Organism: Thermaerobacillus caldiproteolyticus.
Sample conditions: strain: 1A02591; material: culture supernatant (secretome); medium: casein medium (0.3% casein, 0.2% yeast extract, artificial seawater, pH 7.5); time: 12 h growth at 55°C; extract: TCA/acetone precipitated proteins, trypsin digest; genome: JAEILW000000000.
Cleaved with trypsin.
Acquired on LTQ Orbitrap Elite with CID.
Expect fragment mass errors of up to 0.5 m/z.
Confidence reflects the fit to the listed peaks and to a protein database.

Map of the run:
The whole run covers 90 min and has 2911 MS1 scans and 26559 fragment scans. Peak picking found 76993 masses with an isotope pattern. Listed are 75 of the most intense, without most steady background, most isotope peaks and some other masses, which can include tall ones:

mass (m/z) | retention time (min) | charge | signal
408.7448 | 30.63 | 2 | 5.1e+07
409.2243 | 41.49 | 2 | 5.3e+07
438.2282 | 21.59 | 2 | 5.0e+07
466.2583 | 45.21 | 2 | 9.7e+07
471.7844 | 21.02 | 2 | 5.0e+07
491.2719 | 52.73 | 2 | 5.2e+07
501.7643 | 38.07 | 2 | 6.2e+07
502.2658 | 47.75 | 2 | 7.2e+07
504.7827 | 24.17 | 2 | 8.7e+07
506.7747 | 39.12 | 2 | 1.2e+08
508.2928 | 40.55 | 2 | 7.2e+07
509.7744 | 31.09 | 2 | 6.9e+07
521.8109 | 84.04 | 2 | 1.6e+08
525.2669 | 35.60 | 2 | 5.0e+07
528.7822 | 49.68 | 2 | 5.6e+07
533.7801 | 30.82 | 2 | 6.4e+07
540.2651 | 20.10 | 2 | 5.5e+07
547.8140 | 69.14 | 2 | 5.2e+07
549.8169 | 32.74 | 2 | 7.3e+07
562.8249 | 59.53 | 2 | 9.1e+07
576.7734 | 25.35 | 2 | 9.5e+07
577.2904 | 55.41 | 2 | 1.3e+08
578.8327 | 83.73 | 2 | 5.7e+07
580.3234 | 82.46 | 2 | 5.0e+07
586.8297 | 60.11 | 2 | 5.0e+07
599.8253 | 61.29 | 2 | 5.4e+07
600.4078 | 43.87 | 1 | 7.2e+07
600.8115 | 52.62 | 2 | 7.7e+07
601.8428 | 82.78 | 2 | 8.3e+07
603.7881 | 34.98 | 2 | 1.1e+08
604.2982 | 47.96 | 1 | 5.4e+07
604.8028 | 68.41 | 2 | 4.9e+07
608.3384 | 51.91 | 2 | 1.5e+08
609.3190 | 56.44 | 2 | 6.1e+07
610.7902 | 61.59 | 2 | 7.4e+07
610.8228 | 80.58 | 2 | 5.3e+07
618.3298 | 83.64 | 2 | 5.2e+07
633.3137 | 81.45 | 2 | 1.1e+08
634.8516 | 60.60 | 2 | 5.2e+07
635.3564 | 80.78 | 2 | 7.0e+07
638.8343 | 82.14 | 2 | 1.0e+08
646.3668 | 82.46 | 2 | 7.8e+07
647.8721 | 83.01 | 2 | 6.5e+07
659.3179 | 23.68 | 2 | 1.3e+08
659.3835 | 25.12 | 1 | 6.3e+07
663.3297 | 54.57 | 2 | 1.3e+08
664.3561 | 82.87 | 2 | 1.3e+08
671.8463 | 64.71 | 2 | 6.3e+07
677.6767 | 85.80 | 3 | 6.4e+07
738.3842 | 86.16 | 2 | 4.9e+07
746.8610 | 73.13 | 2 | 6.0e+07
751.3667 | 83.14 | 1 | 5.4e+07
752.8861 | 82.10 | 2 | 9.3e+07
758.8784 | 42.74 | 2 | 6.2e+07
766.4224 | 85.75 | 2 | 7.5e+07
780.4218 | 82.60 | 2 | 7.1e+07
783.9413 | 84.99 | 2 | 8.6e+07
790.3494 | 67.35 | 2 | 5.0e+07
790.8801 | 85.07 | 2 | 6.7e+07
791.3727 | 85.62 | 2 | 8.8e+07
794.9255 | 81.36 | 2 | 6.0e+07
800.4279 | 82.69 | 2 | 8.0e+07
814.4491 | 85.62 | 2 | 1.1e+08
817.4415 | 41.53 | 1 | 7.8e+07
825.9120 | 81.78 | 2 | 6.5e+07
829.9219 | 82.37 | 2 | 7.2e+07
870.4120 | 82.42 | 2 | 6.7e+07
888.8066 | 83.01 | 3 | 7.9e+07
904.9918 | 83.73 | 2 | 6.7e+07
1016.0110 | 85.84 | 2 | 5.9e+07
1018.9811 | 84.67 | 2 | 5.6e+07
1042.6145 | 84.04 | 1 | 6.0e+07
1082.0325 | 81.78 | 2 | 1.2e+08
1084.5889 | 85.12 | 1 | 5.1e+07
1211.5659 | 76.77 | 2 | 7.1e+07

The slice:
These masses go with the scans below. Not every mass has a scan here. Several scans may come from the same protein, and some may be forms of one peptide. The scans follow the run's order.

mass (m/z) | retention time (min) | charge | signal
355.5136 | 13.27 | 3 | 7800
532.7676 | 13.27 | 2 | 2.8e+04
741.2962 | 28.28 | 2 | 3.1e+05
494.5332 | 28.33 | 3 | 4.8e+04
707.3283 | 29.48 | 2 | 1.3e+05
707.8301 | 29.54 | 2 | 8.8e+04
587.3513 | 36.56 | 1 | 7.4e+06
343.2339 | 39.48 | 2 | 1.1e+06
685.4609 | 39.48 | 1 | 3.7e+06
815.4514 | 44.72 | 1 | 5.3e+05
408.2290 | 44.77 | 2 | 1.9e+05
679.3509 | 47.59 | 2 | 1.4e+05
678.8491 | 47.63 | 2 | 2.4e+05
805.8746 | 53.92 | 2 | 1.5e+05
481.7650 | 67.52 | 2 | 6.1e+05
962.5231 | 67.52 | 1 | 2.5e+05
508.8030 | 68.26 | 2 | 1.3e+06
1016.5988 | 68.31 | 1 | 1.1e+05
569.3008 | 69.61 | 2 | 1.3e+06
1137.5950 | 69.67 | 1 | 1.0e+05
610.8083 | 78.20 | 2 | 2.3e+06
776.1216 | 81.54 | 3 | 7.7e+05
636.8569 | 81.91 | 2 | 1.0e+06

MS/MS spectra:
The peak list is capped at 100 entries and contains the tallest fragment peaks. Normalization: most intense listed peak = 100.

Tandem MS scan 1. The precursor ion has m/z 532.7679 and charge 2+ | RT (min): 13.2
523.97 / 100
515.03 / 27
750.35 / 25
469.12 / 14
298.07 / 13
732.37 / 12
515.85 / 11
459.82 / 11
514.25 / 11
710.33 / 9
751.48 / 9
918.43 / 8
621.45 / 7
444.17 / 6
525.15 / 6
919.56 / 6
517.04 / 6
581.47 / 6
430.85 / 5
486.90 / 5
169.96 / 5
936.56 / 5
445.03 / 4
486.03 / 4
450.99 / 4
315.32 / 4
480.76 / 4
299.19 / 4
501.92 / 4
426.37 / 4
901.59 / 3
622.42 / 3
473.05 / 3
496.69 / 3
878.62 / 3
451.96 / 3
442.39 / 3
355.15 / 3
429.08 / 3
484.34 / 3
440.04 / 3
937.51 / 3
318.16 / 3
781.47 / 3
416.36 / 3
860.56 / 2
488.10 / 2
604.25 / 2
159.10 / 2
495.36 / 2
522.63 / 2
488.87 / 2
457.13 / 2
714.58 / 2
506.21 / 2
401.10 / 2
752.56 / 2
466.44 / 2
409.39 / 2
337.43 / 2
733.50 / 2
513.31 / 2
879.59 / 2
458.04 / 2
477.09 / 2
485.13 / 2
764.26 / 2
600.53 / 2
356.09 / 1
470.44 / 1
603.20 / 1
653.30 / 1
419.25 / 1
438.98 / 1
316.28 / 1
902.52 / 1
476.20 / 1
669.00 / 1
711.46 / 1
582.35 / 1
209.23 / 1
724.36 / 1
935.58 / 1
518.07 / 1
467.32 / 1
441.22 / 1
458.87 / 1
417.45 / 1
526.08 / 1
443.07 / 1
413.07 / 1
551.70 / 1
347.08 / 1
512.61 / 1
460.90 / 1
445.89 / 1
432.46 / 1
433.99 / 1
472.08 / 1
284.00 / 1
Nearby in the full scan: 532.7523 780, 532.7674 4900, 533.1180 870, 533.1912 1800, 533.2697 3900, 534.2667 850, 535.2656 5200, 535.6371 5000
Potential peptides:
  WKEHEAHK	0.99
Protein: Heme-degrading monooxygenase HmoA (HNR31_001517, A0A7W0BXP0, Thermaerobacillus caldiproteolyticus)
Annotated peaks: b2-NH3 at 298.07 | b2 at 315.32 | y3 at 355.15 | b3 at 444.17 | b7++ at 459.82 | y4 at 484.34 | precursor-H2O++ at 523.97 | y5-NH3 at 604.25 | b5 at 710.33 | b5 13C at 711.46 | y6-H2O at 732.37 | y6-H2O 13C at 733.50 | y6 at 750.35 | y6 13C at 751.48 | b6 at 781.47 | b7 at 918.43 | b7 13C at 919.56

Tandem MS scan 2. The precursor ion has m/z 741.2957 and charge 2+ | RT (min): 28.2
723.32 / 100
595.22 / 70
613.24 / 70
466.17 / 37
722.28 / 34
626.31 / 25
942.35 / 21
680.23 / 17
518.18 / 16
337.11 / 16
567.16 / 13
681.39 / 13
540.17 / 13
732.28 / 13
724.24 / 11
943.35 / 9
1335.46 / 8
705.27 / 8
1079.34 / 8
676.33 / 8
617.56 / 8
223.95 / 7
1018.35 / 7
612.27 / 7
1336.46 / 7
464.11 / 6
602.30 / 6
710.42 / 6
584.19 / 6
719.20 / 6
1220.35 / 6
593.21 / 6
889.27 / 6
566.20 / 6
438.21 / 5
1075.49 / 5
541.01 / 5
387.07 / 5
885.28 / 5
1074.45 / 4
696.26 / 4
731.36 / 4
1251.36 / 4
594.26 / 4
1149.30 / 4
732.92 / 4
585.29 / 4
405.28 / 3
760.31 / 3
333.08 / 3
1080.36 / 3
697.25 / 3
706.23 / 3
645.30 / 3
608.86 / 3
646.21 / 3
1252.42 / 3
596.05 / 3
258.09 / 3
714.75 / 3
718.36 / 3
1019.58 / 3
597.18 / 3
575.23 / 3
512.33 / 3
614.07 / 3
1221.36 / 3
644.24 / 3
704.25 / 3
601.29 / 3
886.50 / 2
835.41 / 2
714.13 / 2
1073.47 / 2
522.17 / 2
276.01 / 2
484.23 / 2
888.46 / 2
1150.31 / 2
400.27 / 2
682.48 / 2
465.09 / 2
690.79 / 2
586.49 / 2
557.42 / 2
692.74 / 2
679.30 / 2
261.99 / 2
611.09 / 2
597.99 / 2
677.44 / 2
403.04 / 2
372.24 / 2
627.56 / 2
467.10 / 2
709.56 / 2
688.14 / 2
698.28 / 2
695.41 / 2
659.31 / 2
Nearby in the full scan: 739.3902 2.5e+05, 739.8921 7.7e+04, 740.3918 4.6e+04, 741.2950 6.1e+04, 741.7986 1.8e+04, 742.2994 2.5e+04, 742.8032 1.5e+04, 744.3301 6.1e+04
Potential peptides:
  TEGDHGYEEMADK	0.99
Protein: Heme-degrading monooxygenase HmoA (HNR31_001517, A0A7W0BXP0, Thermaerobacillus caldiproteolyticus)
Annotated peaks: y3 at 333.08 | y4 at 464.11 | y4 13C at 465.09 | b5-H2O at 522.17 | b5 at 540.17 | b5 13C at 541.01 | y5 at 593.21 | y11++ at 626.31 | y12++ at 690.79 | y6-H2O at 704.25 | y6-NH3 at 705.27 | y6-NH3 13C at 706.23 | y6 at 722.28 | b7 at 760.31 | y7 at 885.28 | b8 at 889.27 | y8 at 942.35 | y8 13C at 943.35 | b9 at 1018.35 | y9 at 1079.34 | y9 13C at 1080.36 | b10 at 1149.30 | b10 13C at 1150.31 | b11 at 1220.35 | b11 13C at 1221.36 | b12 at 1335.46 | b12 13C at 1336.46

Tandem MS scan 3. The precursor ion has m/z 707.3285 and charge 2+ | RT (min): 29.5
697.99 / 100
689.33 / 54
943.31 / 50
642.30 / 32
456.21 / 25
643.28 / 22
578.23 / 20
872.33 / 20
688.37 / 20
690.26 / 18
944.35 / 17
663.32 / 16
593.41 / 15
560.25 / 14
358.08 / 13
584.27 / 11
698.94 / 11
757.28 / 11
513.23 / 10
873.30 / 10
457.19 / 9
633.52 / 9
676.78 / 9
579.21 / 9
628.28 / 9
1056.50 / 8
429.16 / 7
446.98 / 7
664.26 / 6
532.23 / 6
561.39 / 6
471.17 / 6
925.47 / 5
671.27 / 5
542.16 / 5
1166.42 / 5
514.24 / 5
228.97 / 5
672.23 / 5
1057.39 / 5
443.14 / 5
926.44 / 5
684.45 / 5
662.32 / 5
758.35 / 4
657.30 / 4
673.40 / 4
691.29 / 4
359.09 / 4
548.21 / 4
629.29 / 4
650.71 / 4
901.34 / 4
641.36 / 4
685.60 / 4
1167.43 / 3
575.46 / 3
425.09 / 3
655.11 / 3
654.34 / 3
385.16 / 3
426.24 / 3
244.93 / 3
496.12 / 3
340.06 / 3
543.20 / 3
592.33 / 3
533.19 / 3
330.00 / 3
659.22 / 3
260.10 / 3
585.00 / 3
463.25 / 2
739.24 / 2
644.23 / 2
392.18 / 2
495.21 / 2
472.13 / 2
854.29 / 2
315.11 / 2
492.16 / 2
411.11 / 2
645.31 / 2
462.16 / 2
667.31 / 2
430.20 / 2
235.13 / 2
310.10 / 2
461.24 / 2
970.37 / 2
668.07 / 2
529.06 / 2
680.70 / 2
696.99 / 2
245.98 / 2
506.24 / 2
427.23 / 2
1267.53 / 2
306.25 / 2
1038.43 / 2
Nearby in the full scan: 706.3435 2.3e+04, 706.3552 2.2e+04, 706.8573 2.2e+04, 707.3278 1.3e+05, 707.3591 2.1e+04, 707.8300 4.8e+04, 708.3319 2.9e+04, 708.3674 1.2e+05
Potential peptides:
  LDEIADEDGAHTK	0.99
Protein: Putative amidohydrolase (HNR31_001031, A0A7V9Z592, Thermaerobacillus caldiproteolyticus)
Annotated peaks: b3-H2O at 340.06 | b3 at 358.08 | b3 13C at 359.09 | y3 at 385.16 | a4 at 443.14 | y4 at 456.21 | y4 13C at 457.19 | b4 at 471.17 | y5-H2O at 495.21 | y5 at 513.23 | b5 at 542.16 | y11++ at 593.41 | y6 at 628.28 | b6 at 657.30 | precursor-H2O++ at 697.99 | y7 at 757.28 | y8-H2O at 854.29 | y8 at 872.33 | y8 13C at 873.30 | b8 at 901.34 | y9 at 943.31 | y9 13C at 944.35 | y10-H2O at 1038.43 | y10 at 1056.50 | y10 13C at 1057.39 | b11 at 1166.42 | b12 at 1267.53

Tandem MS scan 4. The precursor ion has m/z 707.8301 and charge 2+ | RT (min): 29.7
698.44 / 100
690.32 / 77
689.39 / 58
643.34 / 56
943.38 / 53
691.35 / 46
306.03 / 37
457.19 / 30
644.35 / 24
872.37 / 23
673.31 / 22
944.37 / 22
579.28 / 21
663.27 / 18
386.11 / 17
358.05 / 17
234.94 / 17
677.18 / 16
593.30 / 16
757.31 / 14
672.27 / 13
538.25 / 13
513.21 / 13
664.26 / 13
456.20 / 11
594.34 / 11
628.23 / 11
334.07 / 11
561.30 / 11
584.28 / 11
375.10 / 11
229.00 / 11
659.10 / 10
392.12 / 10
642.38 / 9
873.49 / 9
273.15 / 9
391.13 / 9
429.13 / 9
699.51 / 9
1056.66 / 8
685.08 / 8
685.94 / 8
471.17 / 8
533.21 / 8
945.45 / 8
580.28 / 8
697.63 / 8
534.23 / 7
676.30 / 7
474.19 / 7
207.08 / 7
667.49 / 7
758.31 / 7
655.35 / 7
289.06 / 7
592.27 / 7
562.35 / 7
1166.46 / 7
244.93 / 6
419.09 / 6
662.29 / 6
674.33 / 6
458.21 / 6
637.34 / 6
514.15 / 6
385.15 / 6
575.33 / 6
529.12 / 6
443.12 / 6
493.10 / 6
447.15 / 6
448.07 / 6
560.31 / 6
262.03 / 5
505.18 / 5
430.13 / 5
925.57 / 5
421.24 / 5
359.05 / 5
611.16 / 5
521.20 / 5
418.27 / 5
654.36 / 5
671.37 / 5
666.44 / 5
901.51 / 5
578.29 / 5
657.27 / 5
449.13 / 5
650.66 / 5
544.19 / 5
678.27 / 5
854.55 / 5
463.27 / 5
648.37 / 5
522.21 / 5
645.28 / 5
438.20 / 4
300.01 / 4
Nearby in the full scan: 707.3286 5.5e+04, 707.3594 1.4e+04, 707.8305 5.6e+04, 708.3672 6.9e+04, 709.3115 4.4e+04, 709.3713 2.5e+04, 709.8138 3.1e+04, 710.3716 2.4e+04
Potential peptides:
  LDEIADEDGAHTK as its M+1 isotope	0.99
Protein: Putative amidohydrolase (HNR31_001031, A0A7V9Z592, Thermaerobacillus caldiproteolyticus)
Annotated peaks: b2 at 229.00 | b3 at 358.05 | b3 13C at 359.05 | y3 at 385.15 | y4-H2O at 438.20 | a4 at 443.12 | y4 at 456.20 | b4 at 471.17 | y5 at 513.21 | y11++ at 593.30 | y6 at 628.23 | b6 at 657.27 | precursor-H2O++ at 698.44 | y7 at 757.31 | y8 at 872.37 | y8 13C at 873.49 | y9 at 943.38 | y9 13C at 944.37 | b11 at 1166.46

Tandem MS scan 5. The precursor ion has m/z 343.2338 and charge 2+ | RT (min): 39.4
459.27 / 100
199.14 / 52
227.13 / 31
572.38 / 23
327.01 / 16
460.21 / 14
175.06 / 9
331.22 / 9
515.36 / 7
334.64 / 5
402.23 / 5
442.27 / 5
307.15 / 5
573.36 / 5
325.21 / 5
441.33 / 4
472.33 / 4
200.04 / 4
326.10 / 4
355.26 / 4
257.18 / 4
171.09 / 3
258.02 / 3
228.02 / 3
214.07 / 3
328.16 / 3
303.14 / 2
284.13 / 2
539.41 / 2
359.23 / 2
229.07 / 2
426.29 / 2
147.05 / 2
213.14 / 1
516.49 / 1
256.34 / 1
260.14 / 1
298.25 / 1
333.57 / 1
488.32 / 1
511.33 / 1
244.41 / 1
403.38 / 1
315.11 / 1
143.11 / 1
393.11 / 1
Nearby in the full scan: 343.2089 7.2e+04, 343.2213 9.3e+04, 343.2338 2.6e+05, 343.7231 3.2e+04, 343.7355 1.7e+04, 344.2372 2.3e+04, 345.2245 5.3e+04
Potential peptides:
  AVLAAIK	0.90
Protein: Extracellular protein (HNR31_000470, A0A7V9Z4A6, Thermaerobacillus caldiproteolyticus)
Annotated peaks: b2 at 171.09 | b3 at 284.13 | y3 at 331.22 | b4 at 355.26 | y4 at 402.23 | y4 13C at 403.38 | y5 at 515.36 | y5 13C at 516.49 | b6 at 539.41

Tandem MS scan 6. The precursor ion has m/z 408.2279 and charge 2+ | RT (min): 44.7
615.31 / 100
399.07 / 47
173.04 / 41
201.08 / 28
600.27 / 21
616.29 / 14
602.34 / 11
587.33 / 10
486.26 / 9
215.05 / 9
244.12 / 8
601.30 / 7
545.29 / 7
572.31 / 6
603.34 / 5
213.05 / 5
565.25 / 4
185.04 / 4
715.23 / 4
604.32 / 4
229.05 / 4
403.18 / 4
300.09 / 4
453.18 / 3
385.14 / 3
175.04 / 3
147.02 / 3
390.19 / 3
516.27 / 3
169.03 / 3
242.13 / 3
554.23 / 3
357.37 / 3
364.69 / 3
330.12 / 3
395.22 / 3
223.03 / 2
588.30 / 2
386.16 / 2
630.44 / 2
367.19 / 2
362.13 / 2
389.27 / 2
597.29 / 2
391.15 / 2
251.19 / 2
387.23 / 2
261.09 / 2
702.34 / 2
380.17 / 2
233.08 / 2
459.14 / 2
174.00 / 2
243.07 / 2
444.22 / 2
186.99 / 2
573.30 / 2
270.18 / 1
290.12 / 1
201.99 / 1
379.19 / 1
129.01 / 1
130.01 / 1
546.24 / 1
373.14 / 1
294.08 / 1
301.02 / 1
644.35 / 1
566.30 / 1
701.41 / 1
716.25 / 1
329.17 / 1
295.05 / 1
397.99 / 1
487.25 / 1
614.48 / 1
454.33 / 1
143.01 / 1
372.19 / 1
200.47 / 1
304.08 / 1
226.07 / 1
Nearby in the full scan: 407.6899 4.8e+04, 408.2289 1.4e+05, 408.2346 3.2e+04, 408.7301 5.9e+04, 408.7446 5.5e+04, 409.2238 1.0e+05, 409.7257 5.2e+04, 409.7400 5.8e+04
Potential peptides:
  SLEELPK	0.99
Protein: Lipoprotein (HNR31_002449, A0A7V9Z7U3, Thermaerobacillus caldiproteolyticus)
Annotated peaks: y1 at 147.02 | a2 at 173.04 | b2 at 201.08 | y2 at 244.12 | b3 at 330.12 | y3 at 357.37 | y6++ at 364.69 | precursor-H2O++ at 399.07 | y4 at 486.26 | y4 13C at 487.25 | b5-H2O at 554.23 | b5 at 572.31 | b5 13C at 573.30 | y5-H2O at 597.29 | y5 at 615.31 | y5 13C at 616.29

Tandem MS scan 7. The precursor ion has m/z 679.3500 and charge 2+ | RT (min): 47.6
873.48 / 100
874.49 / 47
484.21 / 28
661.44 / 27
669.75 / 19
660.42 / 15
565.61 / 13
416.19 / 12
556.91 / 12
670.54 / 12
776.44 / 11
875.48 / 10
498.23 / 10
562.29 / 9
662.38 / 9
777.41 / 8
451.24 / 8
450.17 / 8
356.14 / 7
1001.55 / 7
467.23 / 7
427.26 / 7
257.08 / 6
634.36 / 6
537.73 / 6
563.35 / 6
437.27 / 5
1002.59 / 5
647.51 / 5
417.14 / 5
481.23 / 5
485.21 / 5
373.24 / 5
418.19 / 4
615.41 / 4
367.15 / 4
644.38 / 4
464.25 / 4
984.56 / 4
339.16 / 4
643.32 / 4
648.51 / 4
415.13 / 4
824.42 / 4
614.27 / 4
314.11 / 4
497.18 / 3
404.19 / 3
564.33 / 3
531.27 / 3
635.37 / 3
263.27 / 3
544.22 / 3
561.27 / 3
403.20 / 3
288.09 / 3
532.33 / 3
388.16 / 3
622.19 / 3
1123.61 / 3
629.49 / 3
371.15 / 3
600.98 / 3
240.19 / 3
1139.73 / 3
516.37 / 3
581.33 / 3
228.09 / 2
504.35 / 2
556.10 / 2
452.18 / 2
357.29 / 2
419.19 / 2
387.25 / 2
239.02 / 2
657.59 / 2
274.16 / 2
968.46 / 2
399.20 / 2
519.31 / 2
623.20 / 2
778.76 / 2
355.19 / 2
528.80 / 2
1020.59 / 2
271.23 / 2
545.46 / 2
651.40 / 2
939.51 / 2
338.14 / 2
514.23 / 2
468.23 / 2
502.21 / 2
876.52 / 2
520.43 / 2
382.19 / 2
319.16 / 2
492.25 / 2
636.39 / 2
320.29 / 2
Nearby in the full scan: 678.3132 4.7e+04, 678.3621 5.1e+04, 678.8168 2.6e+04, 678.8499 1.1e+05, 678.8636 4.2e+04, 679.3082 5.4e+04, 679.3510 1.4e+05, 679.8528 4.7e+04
Potential peptides:
  LNQQPPNFAEAK as its M+1 isotope	0.99
Protein: Extracellular protein (HNR31_000470, A0A7V9Z4A6, Thermaerobacillus caldiproteolyticus)
Annotated peaks: b2 at 228.09 | b3-H2O at 338.14 | b3-NH3 at 339.16 | b3 at 356.14 | b3 13C at 357.29 | b4-NH3 at 467.23 | b4-NH3 13C at 468.23 | b4 at 484.21 | b4 13C at 485.21 | y10++ at 565.61 | b5 at 581.33 | b6-H2O at 660.42 | b6-NH3 or y6-H2O at 661.44 | precursor-H2O++ at 669.75 | y7 at 776.44 | y8 at 873.48 | y8 13C at 874.49 | b8 at 939.51 | y9 at 1001.55 | y9 13C at 1002.59

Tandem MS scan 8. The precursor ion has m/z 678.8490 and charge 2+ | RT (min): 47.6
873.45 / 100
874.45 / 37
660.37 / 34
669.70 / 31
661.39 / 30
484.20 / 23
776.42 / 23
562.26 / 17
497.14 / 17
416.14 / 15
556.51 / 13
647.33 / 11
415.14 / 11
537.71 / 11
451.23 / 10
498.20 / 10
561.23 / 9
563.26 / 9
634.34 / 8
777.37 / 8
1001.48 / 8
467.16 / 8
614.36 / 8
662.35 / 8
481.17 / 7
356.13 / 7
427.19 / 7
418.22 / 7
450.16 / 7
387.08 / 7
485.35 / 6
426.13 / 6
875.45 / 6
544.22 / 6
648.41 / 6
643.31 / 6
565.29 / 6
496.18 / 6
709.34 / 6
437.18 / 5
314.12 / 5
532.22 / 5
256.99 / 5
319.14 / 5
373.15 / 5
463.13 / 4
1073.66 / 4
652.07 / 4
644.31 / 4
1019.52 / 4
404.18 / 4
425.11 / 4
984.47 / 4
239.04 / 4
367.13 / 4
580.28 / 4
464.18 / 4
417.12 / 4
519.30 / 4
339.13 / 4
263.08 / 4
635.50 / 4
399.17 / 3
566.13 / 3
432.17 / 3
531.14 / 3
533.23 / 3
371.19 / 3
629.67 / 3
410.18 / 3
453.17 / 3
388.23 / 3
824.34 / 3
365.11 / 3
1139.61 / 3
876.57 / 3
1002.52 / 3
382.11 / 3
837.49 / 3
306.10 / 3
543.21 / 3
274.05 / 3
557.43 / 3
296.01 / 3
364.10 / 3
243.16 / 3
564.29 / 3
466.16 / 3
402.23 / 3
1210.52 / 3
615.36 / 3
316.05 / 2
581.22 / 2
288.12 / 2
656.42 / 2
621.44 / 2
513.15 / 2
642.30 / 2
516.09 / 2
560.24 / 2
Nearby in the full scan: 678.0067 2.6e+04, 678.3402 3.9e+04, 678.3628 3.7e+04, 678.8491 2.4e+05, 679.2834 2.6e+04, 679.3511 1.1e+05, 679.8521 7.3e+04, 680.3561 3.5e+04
Potential peptides:
  LNQQPPNFAEAK	0.99
Protein: Extracellular protein (HNR31_000470, A0A7V9Z4A6, Thermaerobacillus caldiproteolyticus)
Annotated peaks: b3-NH3 at 339.13 | b3 at 356.13 | y4 at 418.22 | b4-H2O at 466.16 | b4-NH3 at 467.16 | b4 at 484.20 | b4 13C at 485.35 | y10-H2O++ at 556.51 | y5 at 565.29 | b6-H2O at 660.37 | precursor-H2O++ at 669.70 | y7 at 776.42 | y7 13C at 777.37 | y8 at 873.45 | y8 13C at 874.45 | y9-NH3 at 984.47 | y9 at 1001.48 | y9 13C at 1002.52 | b10 at 1139.61 | b11 at 1210.52

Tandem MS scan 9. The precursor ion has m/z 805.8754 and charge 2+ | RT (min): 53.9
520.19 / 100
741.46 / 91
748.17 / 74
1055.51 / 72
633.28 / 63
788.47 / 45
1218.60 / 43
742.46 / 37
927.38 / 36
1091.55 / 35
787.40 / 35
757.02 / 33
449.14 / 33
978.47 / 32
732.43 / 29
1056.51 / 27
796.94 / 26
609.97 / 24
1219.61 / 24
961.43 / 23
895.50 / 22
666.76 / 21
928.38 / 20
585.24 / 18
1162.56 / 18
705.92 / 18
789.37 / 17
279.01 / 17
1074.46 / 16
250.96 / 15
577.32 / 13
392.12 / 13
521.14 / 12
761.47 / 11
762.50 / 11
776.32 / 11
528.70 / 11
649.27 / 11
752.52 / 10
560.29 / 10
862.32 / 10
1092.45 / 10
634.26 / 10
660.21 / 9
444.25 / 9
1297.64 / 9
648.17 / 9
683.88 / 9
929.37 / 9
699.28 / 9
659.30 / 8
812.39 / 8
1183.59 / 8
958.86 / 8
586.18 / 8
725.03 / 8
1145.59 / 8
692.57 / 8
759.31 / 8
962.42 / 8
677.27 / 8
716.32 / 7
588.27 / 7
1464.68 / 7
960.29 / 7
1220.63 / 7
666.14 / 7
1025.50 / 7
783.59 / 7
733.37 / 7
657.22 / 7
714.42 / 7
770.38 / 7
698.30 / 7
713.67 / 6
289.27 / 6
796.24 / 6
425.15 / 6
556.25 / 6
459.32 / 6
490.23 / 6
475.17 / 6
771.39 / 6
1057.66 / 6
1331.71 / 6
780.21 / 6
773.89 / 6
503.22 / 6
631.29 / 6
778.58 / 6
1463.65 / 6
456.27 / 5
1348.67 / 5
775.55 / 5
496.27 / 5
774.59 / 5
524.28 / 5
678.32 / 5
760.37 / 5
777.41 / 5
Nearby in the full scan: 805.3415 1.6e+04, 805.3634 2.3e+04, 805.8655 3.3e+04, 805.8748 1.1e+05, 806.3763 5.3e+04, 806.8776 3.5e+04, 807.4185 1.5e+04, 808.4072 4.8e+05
Potential peptides:
  AIENQC[+57.0215]YVIAC[+57.0215]NR	0.99
Protein: Putative amidohydrolase (HNR31_001031, A0A7V9Z592, Thermaerobacillus caldiproteolyticus)
Annotated peaks: y2 at 289.27 | y3 at 449.14 | y4-NH3 at 503.22 | y4 at 520.19 | y4 13C at 521.14 | b5 at 556.25 | y5 at 633.28 | y5 13C at 634.26 | y10++ at 649.27 | b6-H2O at 698.30 | b6-NH3 at 699.28 | b6 at 716.32 | y6 at 732.43 | y6 13C at 733.37 | y12++ at 770.38 | precursor-H2O++ at 796.94 | b7-NH3 at 862.32 | y7 at 895.50 | b8-NH3 at 961.43 | b8-NH3 13C at 962.42 | b8 at 978.47 | y8 at 1055.51 | y8 13C at 1056.51 | b9-NH3 at 1074.46 | b9 at 1091.55 | b9 13C at 1092.45 | b10-NH3 at 1145.59 | b10 at 1162.56 | y9 at 1183.59 | y10 at 1297.64

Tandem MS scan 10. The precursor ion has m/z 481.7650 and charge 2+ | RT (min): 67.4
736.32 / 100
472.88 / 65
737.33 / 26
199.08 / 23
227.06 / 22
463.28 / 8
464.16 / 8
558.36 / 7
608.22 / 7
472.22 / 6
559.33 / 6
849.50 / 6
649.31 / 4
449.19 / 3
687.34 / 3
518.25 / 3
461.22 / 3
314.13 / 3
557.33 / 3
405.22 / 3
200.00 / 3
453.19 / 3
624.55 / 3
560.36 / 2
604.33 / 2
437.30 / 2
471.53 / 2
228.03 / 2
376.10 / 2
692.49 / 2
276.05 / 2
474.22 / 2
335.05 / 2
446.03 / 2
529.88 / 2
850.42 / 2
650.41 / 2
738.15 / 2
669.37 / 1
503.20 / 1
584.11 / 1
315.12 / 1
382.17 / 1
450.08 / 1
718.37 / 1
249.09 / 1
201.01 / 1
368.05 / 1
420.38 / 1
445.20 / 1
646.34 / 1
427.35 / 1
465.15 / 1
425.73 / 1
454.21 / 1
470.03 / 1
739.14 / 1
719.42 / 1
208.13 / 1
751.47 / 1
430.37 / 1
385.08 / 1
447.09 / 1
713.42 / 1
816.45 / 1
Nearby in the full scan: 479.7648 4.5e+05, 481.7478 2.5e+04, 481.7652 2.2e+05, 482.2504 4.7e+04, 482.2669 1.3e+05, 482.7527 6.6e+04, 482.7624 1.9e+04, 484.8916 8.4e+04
Potential peptides:
  ILSMLEEK	0.99
Protein: Lipoprotein (HNR31_002449, A0A7V9Z7U3, Thermaerobacillus caldiproteolyticus)
Annotated peaks: a2 at 199.08 | b2 at 227.06 | y2 at 276.05 | b3 at 314.13 | y3 at 405.22 | precursor-H2O++ at 472.88 | y4 at 518.25 | b5 at 558.36 | y5 at 649.31 | y5 13C at 650.41 | b6 at 687.34 | y6 at 736.32 | y6 13C at 737.33 | y7 at 849.50 | y7 13C at 850.42

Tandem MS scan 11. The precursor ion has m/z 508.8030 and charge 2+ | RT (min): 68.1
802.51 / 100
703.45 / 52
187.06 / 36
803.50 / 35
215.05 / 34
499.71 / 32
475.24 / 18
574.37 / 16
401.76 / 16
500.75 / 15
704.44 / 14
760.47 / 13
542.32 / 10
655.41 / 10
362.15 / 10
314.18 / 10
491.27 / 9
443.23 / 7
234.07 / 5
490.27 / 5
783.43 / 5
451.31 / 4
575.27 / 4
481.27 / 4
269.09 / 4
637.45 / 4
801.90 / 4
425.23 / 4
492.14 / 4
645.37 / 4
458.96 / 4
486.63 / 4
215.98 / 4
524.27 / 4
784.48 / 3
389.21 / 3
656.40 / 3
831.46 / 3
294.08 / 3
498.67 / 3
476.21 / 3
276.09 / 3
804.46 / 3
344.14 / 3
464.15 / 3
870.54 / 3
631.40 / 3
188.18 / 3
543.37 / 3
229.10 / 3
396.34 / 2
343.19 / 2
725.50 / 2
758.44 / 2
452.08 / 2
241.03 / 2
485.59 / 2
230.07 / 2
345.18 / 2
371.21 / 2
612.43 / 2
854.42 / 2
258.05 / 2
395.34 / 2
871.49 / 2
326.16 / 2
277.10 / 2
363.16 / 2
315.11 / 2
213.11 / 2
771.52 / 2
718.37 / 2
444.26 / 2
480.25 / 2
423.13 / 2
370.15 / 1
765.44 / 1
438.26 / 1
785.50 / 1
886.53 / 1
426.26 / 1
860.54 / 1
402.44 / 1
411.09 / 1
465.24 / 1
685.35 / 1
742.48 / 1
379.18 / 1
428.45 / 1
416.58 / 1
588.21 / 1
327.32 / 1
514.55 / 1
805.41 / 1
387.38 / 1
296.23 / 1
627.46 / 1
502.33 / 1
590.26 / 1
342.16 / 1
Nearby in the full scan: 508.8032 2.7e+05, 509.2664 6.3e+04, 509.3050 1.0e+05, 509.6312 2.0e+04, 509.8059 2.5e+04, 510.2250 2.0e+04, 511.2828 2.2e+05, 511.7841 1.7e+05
Potential peptides:
  TLVEVLQSK	0.99
Protein: Lipoprotein (HNR31_002449, A0A7V9Z7U3, Thermaerobacillus caldiproteolyticus)
Annotated peaks: a2 at 187.06 | b2 at 215.05 | y2 at 234.07 | b3 at 314.18 | y3-H2O at 344.14 | y3 at 362.15 | y3 13C at 363.16 | y7++ at 401.76 | b4-H2O at 425.23 | b4-H2O 13C at 426.26 | b4 at 443.23 | b4 13C at 444.26 | y4 at 475.24 | y4 13C at 476.21 | precursor-H2O++ at 499.71 | b5-H2O at 524.27 | b5 at 542.32 | b5 13C at 543.37 | y5 at 574.37 | y5 13C at 575.27 | b6-H2O at 637.45 | b6 at 655.41 | b6 13C at 656.40 | y6 at 703.45 | y6 13C at 704.44 | b7 at 783.43 | y7 at 802.51 | y7 13C at 803.50 | b8 at 870.54 | b8 13C at 871.49

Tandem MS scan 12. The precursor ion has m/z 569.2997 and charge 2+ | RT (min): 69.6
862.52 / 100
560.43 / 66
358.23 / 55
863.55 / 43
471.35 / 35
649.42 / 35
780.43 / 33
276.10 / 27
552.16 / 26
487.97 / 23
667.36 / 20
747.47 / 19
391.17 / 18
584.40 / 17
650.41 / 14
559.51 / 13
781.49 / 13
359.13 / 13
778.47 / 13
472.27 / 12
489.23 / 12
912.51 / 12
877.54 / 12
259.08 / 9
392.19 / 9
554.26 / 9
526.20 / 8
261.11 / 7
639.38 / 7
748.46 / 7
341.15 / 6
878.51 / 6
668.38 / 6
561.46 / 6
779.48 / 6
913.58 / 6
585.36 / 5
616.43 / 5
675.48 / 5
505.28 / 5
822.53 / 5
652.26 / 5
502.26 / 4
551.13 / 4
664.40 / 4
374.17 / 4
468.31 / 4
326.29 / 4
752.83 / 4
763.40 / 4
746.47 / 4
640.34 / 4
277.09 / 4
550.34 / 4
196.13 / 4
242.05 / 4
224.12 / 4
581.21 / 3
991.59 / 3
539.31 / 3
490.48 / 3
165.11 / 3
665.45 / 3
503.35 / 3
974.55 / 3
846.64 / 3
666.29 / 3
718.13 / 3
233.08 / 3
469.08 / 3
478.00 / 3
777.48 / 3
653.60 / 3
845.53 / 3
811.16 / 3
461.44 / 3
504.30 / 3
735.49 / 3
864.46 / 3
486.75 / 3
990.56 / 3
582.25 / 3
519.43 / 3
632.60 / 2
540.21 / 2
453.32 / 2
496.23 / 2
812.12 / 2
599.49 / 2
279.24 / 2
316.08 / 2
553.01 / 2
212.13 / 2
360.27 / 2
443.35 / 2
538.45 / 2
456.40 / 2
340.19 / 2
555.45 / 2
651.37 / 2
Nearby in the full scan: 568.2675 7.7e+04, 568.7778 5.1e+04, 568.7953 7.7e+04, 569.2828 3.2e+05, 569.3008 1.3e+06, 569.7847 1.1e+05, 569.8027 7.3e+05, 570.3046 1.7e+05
Potential peptides:
  FQDYILPNK	0.99
Protein: Lipoprotein (HNR31_002449, A0A7V9Z7U3, Thermaerobacillus caldiproteolyticus)
Annotated peaks: b2-NH3 at 259.08 | y2 at 261.11 | b2 at 276.10 | y3-H2O at 340.19 | y3 at 358.23 | y3 13C at 359.13 | b3-NH3 at 374.17 | b3 at 391.17 | y4 at 471.35 | y4 13C at 472.27 | b4 at 554.26 | b4 13C at 555.45 | precursor-H2O++ at 560.43 | y5 at 584.40 | y5 13C at 585.36 | b5-H2O at 649.42 | b5-H2O 13C at 650.41 | b5 at 667.36 | b5 13C at 668.38 | y6 at 747.47 | y6 13C at 748.46 | b6-NH3 at 763.40 | b6 at 780.43 | b6 13C at 781.49 | y7 at 862.52 | y7 13C at 863.55 | b7 at 877.54 | b7 13C at 878.51 | b8-NH3 at 974.55 | y8 at 990.56 | b8 at 991.59

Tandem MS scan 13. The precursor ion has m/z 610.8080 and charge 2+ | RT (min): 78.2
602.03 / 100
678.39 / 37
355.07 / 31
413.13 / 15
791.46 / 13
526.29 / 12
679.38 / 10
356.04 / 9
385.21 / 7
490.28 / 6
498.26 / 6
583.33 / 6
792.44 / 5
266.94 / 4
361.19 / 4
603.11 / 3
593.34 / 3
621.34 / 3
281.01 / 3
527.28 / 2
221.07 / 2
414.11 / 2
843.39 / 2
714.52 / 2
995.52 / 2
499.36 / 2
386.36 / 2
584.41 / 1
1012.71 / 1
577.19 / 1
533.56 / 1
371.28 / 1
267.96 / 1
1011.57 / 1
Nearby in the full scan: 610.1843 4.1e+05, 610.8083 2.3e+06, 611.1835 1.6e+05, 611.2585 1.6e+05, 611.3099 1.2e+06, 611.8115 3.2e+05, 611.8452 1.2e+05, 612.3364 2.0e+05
Potential peptides:
  QPGFLGMESVR	0.98
Protein: Heme-degrading monooxygenase HmoA (HNR31_001517, A0A7W0BXP0, Thermaerobacillus caldiproteolyticus)
Annotated peaks: y3 at 361.19 | b4-NH3 at 413.13 | b4-NH3 13C at 414.11 | y4 at 490.28 | y9++ at 498.26 | b5-NH3 at 526.29 | b5-NH3 13C at 527.28 | b6-NH3 at 583.33 | b6-NH3 13C at 584.41 | precursor-H2O++ at 602.03 | y5 at 621.34 | y6 at 678.39 | y6 13C at 679.38 | y7 at 791.46 | y7 13C at 792.44 | b8-NH3 at 843.39

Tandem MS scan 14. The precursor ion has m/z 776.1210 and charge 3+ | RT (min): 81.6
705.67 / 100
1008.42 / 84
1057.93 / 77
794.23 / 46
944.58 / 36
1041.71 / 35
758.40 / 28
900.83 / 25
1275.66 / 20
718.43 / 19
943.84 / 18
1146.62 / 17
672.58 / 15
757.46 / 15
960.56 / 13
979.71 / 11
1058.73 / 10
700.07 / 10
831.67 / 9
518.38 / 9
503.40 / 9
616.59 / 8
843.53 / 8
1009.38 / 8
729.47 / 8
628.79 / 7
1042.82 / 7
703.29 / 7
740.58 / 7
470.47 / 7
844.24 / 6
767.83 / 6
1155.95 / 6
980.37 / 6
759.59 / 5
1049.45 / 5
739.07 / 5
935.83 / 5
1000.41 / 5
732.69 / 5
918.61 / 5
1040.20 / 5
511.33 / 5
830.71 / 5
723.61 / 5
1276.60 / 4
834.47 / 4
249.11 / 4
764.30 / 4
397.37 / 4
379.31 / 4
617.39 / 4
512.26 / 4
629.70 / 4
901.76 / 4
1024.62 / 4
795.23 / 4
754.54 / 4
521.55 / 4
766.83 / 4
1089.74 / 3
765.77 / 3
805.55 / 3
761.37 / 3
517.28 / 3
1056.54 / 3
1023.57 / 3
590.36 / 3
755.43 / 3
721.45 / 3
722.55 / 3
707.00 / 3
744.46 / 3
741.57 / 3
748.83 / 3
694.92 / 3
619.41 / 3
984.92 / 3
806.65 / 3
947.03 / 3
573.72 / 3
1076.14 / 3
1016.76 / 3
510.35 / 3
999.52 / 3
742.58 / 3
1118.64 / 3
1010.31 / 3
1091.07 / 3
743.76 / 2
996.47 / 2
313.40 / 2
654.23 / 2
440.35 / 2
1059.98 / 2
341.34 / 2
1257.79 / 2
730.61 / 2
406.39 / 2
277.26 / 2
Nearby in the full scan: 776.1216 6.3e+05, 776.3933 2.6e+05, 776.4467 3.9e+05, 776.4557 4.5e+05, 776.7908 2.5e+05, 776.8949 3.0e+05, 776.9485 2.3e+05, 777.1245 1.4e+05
Potential peptides:
  LVVGASNVPHAEILEQAKPILK	0.90
Protein: Lipoprotein (HNR31_002449, A0A7V9Z7U3, Thermaerobacillus caldiproteolyticus)
Annotated peaks: b5 at 440.35 | y4 at 470.47 | y19+++ at 672.58 | y20+++ at 705.67 | b8 at 740.58 | b8 13C at 741.57 | y14++ at 794.23 | y15++ at 843.53 | y16++ at 900.83 | y17++ at 943.84 | y18++ at 979.71 | y19++ at 1008.42 | y20++ at 1057.93

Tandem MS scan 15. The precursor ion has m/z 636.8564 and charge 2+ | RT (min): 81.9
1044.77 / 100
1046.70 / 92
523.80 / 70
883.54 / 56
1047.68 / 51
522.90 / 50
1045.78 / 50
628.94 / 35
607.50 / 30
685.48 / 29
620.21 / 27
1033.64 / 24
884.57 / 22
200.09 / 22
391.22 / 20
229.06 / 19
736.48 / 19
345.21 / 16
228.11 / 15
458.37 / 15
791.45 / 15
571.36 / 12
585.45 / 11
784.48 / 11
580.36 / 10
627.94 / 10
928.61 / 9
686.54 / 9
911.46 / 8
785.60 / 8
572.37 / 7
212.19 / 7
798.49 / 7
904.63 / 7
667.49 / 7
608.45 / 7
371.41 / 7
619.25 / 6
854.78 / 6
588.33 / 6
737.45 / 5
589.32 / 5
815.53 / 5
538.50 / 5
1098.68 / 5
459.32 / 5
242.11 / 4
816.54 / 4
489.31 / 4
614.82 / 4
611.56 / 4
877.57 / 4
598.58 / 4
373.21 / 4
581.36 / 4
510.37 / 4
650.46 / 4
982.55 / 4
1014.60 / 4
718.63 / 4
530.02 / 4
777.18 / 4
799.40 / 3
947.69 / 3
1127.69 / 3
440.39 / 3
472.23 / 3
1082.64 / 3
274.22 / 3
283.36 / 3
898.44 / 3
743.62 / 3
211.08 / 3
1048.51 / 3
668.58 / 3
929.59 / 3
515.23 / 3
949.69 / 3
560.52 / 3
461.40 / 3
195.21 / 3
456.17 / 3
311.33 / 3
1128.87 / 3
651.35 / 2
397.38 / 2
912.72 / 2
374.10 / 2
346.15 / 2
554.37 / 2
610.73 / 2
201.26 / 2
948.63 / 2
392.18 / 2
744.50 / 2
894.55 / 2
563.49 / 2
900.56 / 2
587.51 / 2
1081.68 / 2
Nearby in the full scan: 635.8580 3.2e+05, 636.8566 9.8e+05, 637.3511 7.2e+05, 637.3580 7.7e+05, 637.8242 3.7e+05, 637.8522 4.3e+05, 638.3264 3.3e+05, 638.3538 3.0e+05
Potential peptides:
  NNPYVNIIAVR	0.99
Protein: Lipoprotein (HNR31_002449, A0A7V9Z7U3, Thermaerobacillus caldiproteolyticus)
Annotated peaks: b2-H2O at 211.08 | b2 at 229.06 | y2 at 274.22 | y3 at 345.21 | y4 at 458.37 | y4 13C at 459.32 | b4-NH3 at 472.23 | b4 at 489.31 | y9++ at 522.90 | y5-NH3 at 554.37 | y5 at 571.36 | b5 at 588.33 | precursor-H2O++ at 627.94 | y6 at 685.48 | y6 13C at 686.54 | y7 at 784.48 | b7 at 815.53 | b8-NH3 at 911.46 | b8 at 928.61 | b9-NH3 at 982.55 | y9 at 1044.77 | y9 13C at 1045.78 | b10-NH3 at 1081.68 | b10 at 1098.68

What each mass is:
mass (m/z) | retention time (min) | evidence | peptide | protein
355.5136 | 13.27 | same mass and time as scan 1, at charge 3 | WKEHEAHK | Heme-degrading monooxygenase HmoA (A0A7W0BXP0)
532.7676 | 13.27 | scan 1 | WKEHEAHK | Heme-degrading monooxygenase HmoA (A0A7W0BXP0)
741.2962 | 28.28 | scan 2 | TEGDHGYEEMADK | Heme-degrading monooxygenase HmoA (A0A7W0BXP0)
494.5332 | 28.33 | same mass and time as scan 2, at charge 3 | TEGDHGYEEMADK | Heme-degrading monooxygenase HmoA (A0A7W0BXP0)
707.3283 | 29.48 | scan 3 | LDEIADEDGAHTK | Putative amidohydrolase (A0A7V9Z592)
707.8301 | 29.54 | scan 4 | LDEIADEDGAHTK as its M+1 isotope | Putative amidohydrolase (A0A7V9Z592)
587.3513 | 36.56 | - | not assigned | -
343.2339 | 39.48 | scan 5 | AVLAAIK | Extracellular protein (A0A7V9Z4A6)
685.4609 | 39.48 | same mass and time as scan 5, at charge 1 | AVLAAIK | Extracellular protein (A0A7V9Z4A6)
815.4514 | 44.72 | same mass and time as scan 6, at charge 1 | SLEELPK | Lipoprotein (A0A7V9Z7U3)
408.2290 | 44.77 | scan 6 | SLEELPK | Lipoprotein (A0A7V9Z7U3)
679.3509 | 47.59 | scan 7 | LNQQPPNFAEAK as its M+1 isotope | Extracellular protein (A0A7V9Z4A6)
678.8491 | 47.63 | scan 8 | LNQQPPNFAEAK | Extracellular protein (A0A7V9Z4A6)
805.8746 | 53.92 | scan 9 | AIENQC[+57.0215]YVIAC[+57.0215]NR | Putative amidohydrolase (A0A7V9Z592)
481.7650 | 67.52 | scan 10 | ILSMLEEK | Lipoprotein (A0A7V9Z7U3)
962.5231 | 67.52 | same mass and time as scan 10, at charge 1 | ILSMLEEK | Lipoprotein (A0A7V9Z7U3)
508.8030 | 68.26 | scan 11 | TLVEVLQSK | Lipoprotein (A0A7V9Z7U3)
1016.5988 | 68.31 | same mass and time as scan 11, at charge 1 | TLVEVLQSK | Lipoprotein (A0A7V9Z7U3)
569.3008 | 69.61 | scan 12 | FQDYILPNK | Lipoprotein (A0A7V9Z7U3)
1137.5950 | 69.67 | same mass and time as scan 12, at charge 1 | FQDYILPNK | Lipoprotein (A0A7V9Z7U3)
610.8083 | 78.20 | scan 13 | QPGFLGMESVR | Heme-degrading monooxygenase HmoA (A0A7W0BXP0)
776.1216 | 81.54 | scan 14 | LVVGASNVPHAEILEQAKPILK | Lipoprotein (A0A7V9Z7U3)
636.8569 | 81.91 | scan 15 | NNPYVNIIAVR | Lipoprotein (A0A7V9Z7U3)

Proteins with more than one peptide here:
- Scans 1, 2 and 13: 3 peptides of Heme-degrading monooxygenase HmoA (HNR31_001517, A0A7W0BXP0, Thermaerobacillus caldiproteolyticus). These scans cover residues 15-27, 35-45 and 66-73 of its 102 residues.
- Scans 3, 4 and 9: 2 peptides of Putative amidohydrolase (HNR31_001031, A0A7V9Z592, Thermaerobacillus caldiproteolyticus). These scans cover residues 54-66 and 188-200 of its 271 residues.
- Scans 5, 7 and 8: 2 peptides of Extracellular protein (HNR31_000470, A0A7V9Z4A6, Thermaerobacillus caldiproteolyticus). These scans cover residues 47-58 and 79-85 of its 252 residues.
- Scans 6, 10, 11, 12, 14 and 15: 6 peptides of Lipoprotein (HNR31_002449, A0A7V9Z7U3, Thermaerobacillus caldiproteolyticus). These scans cover residues 37-58, 69-77, 126-132, 148-155, 230-240 and 251-259 of its 279 residues.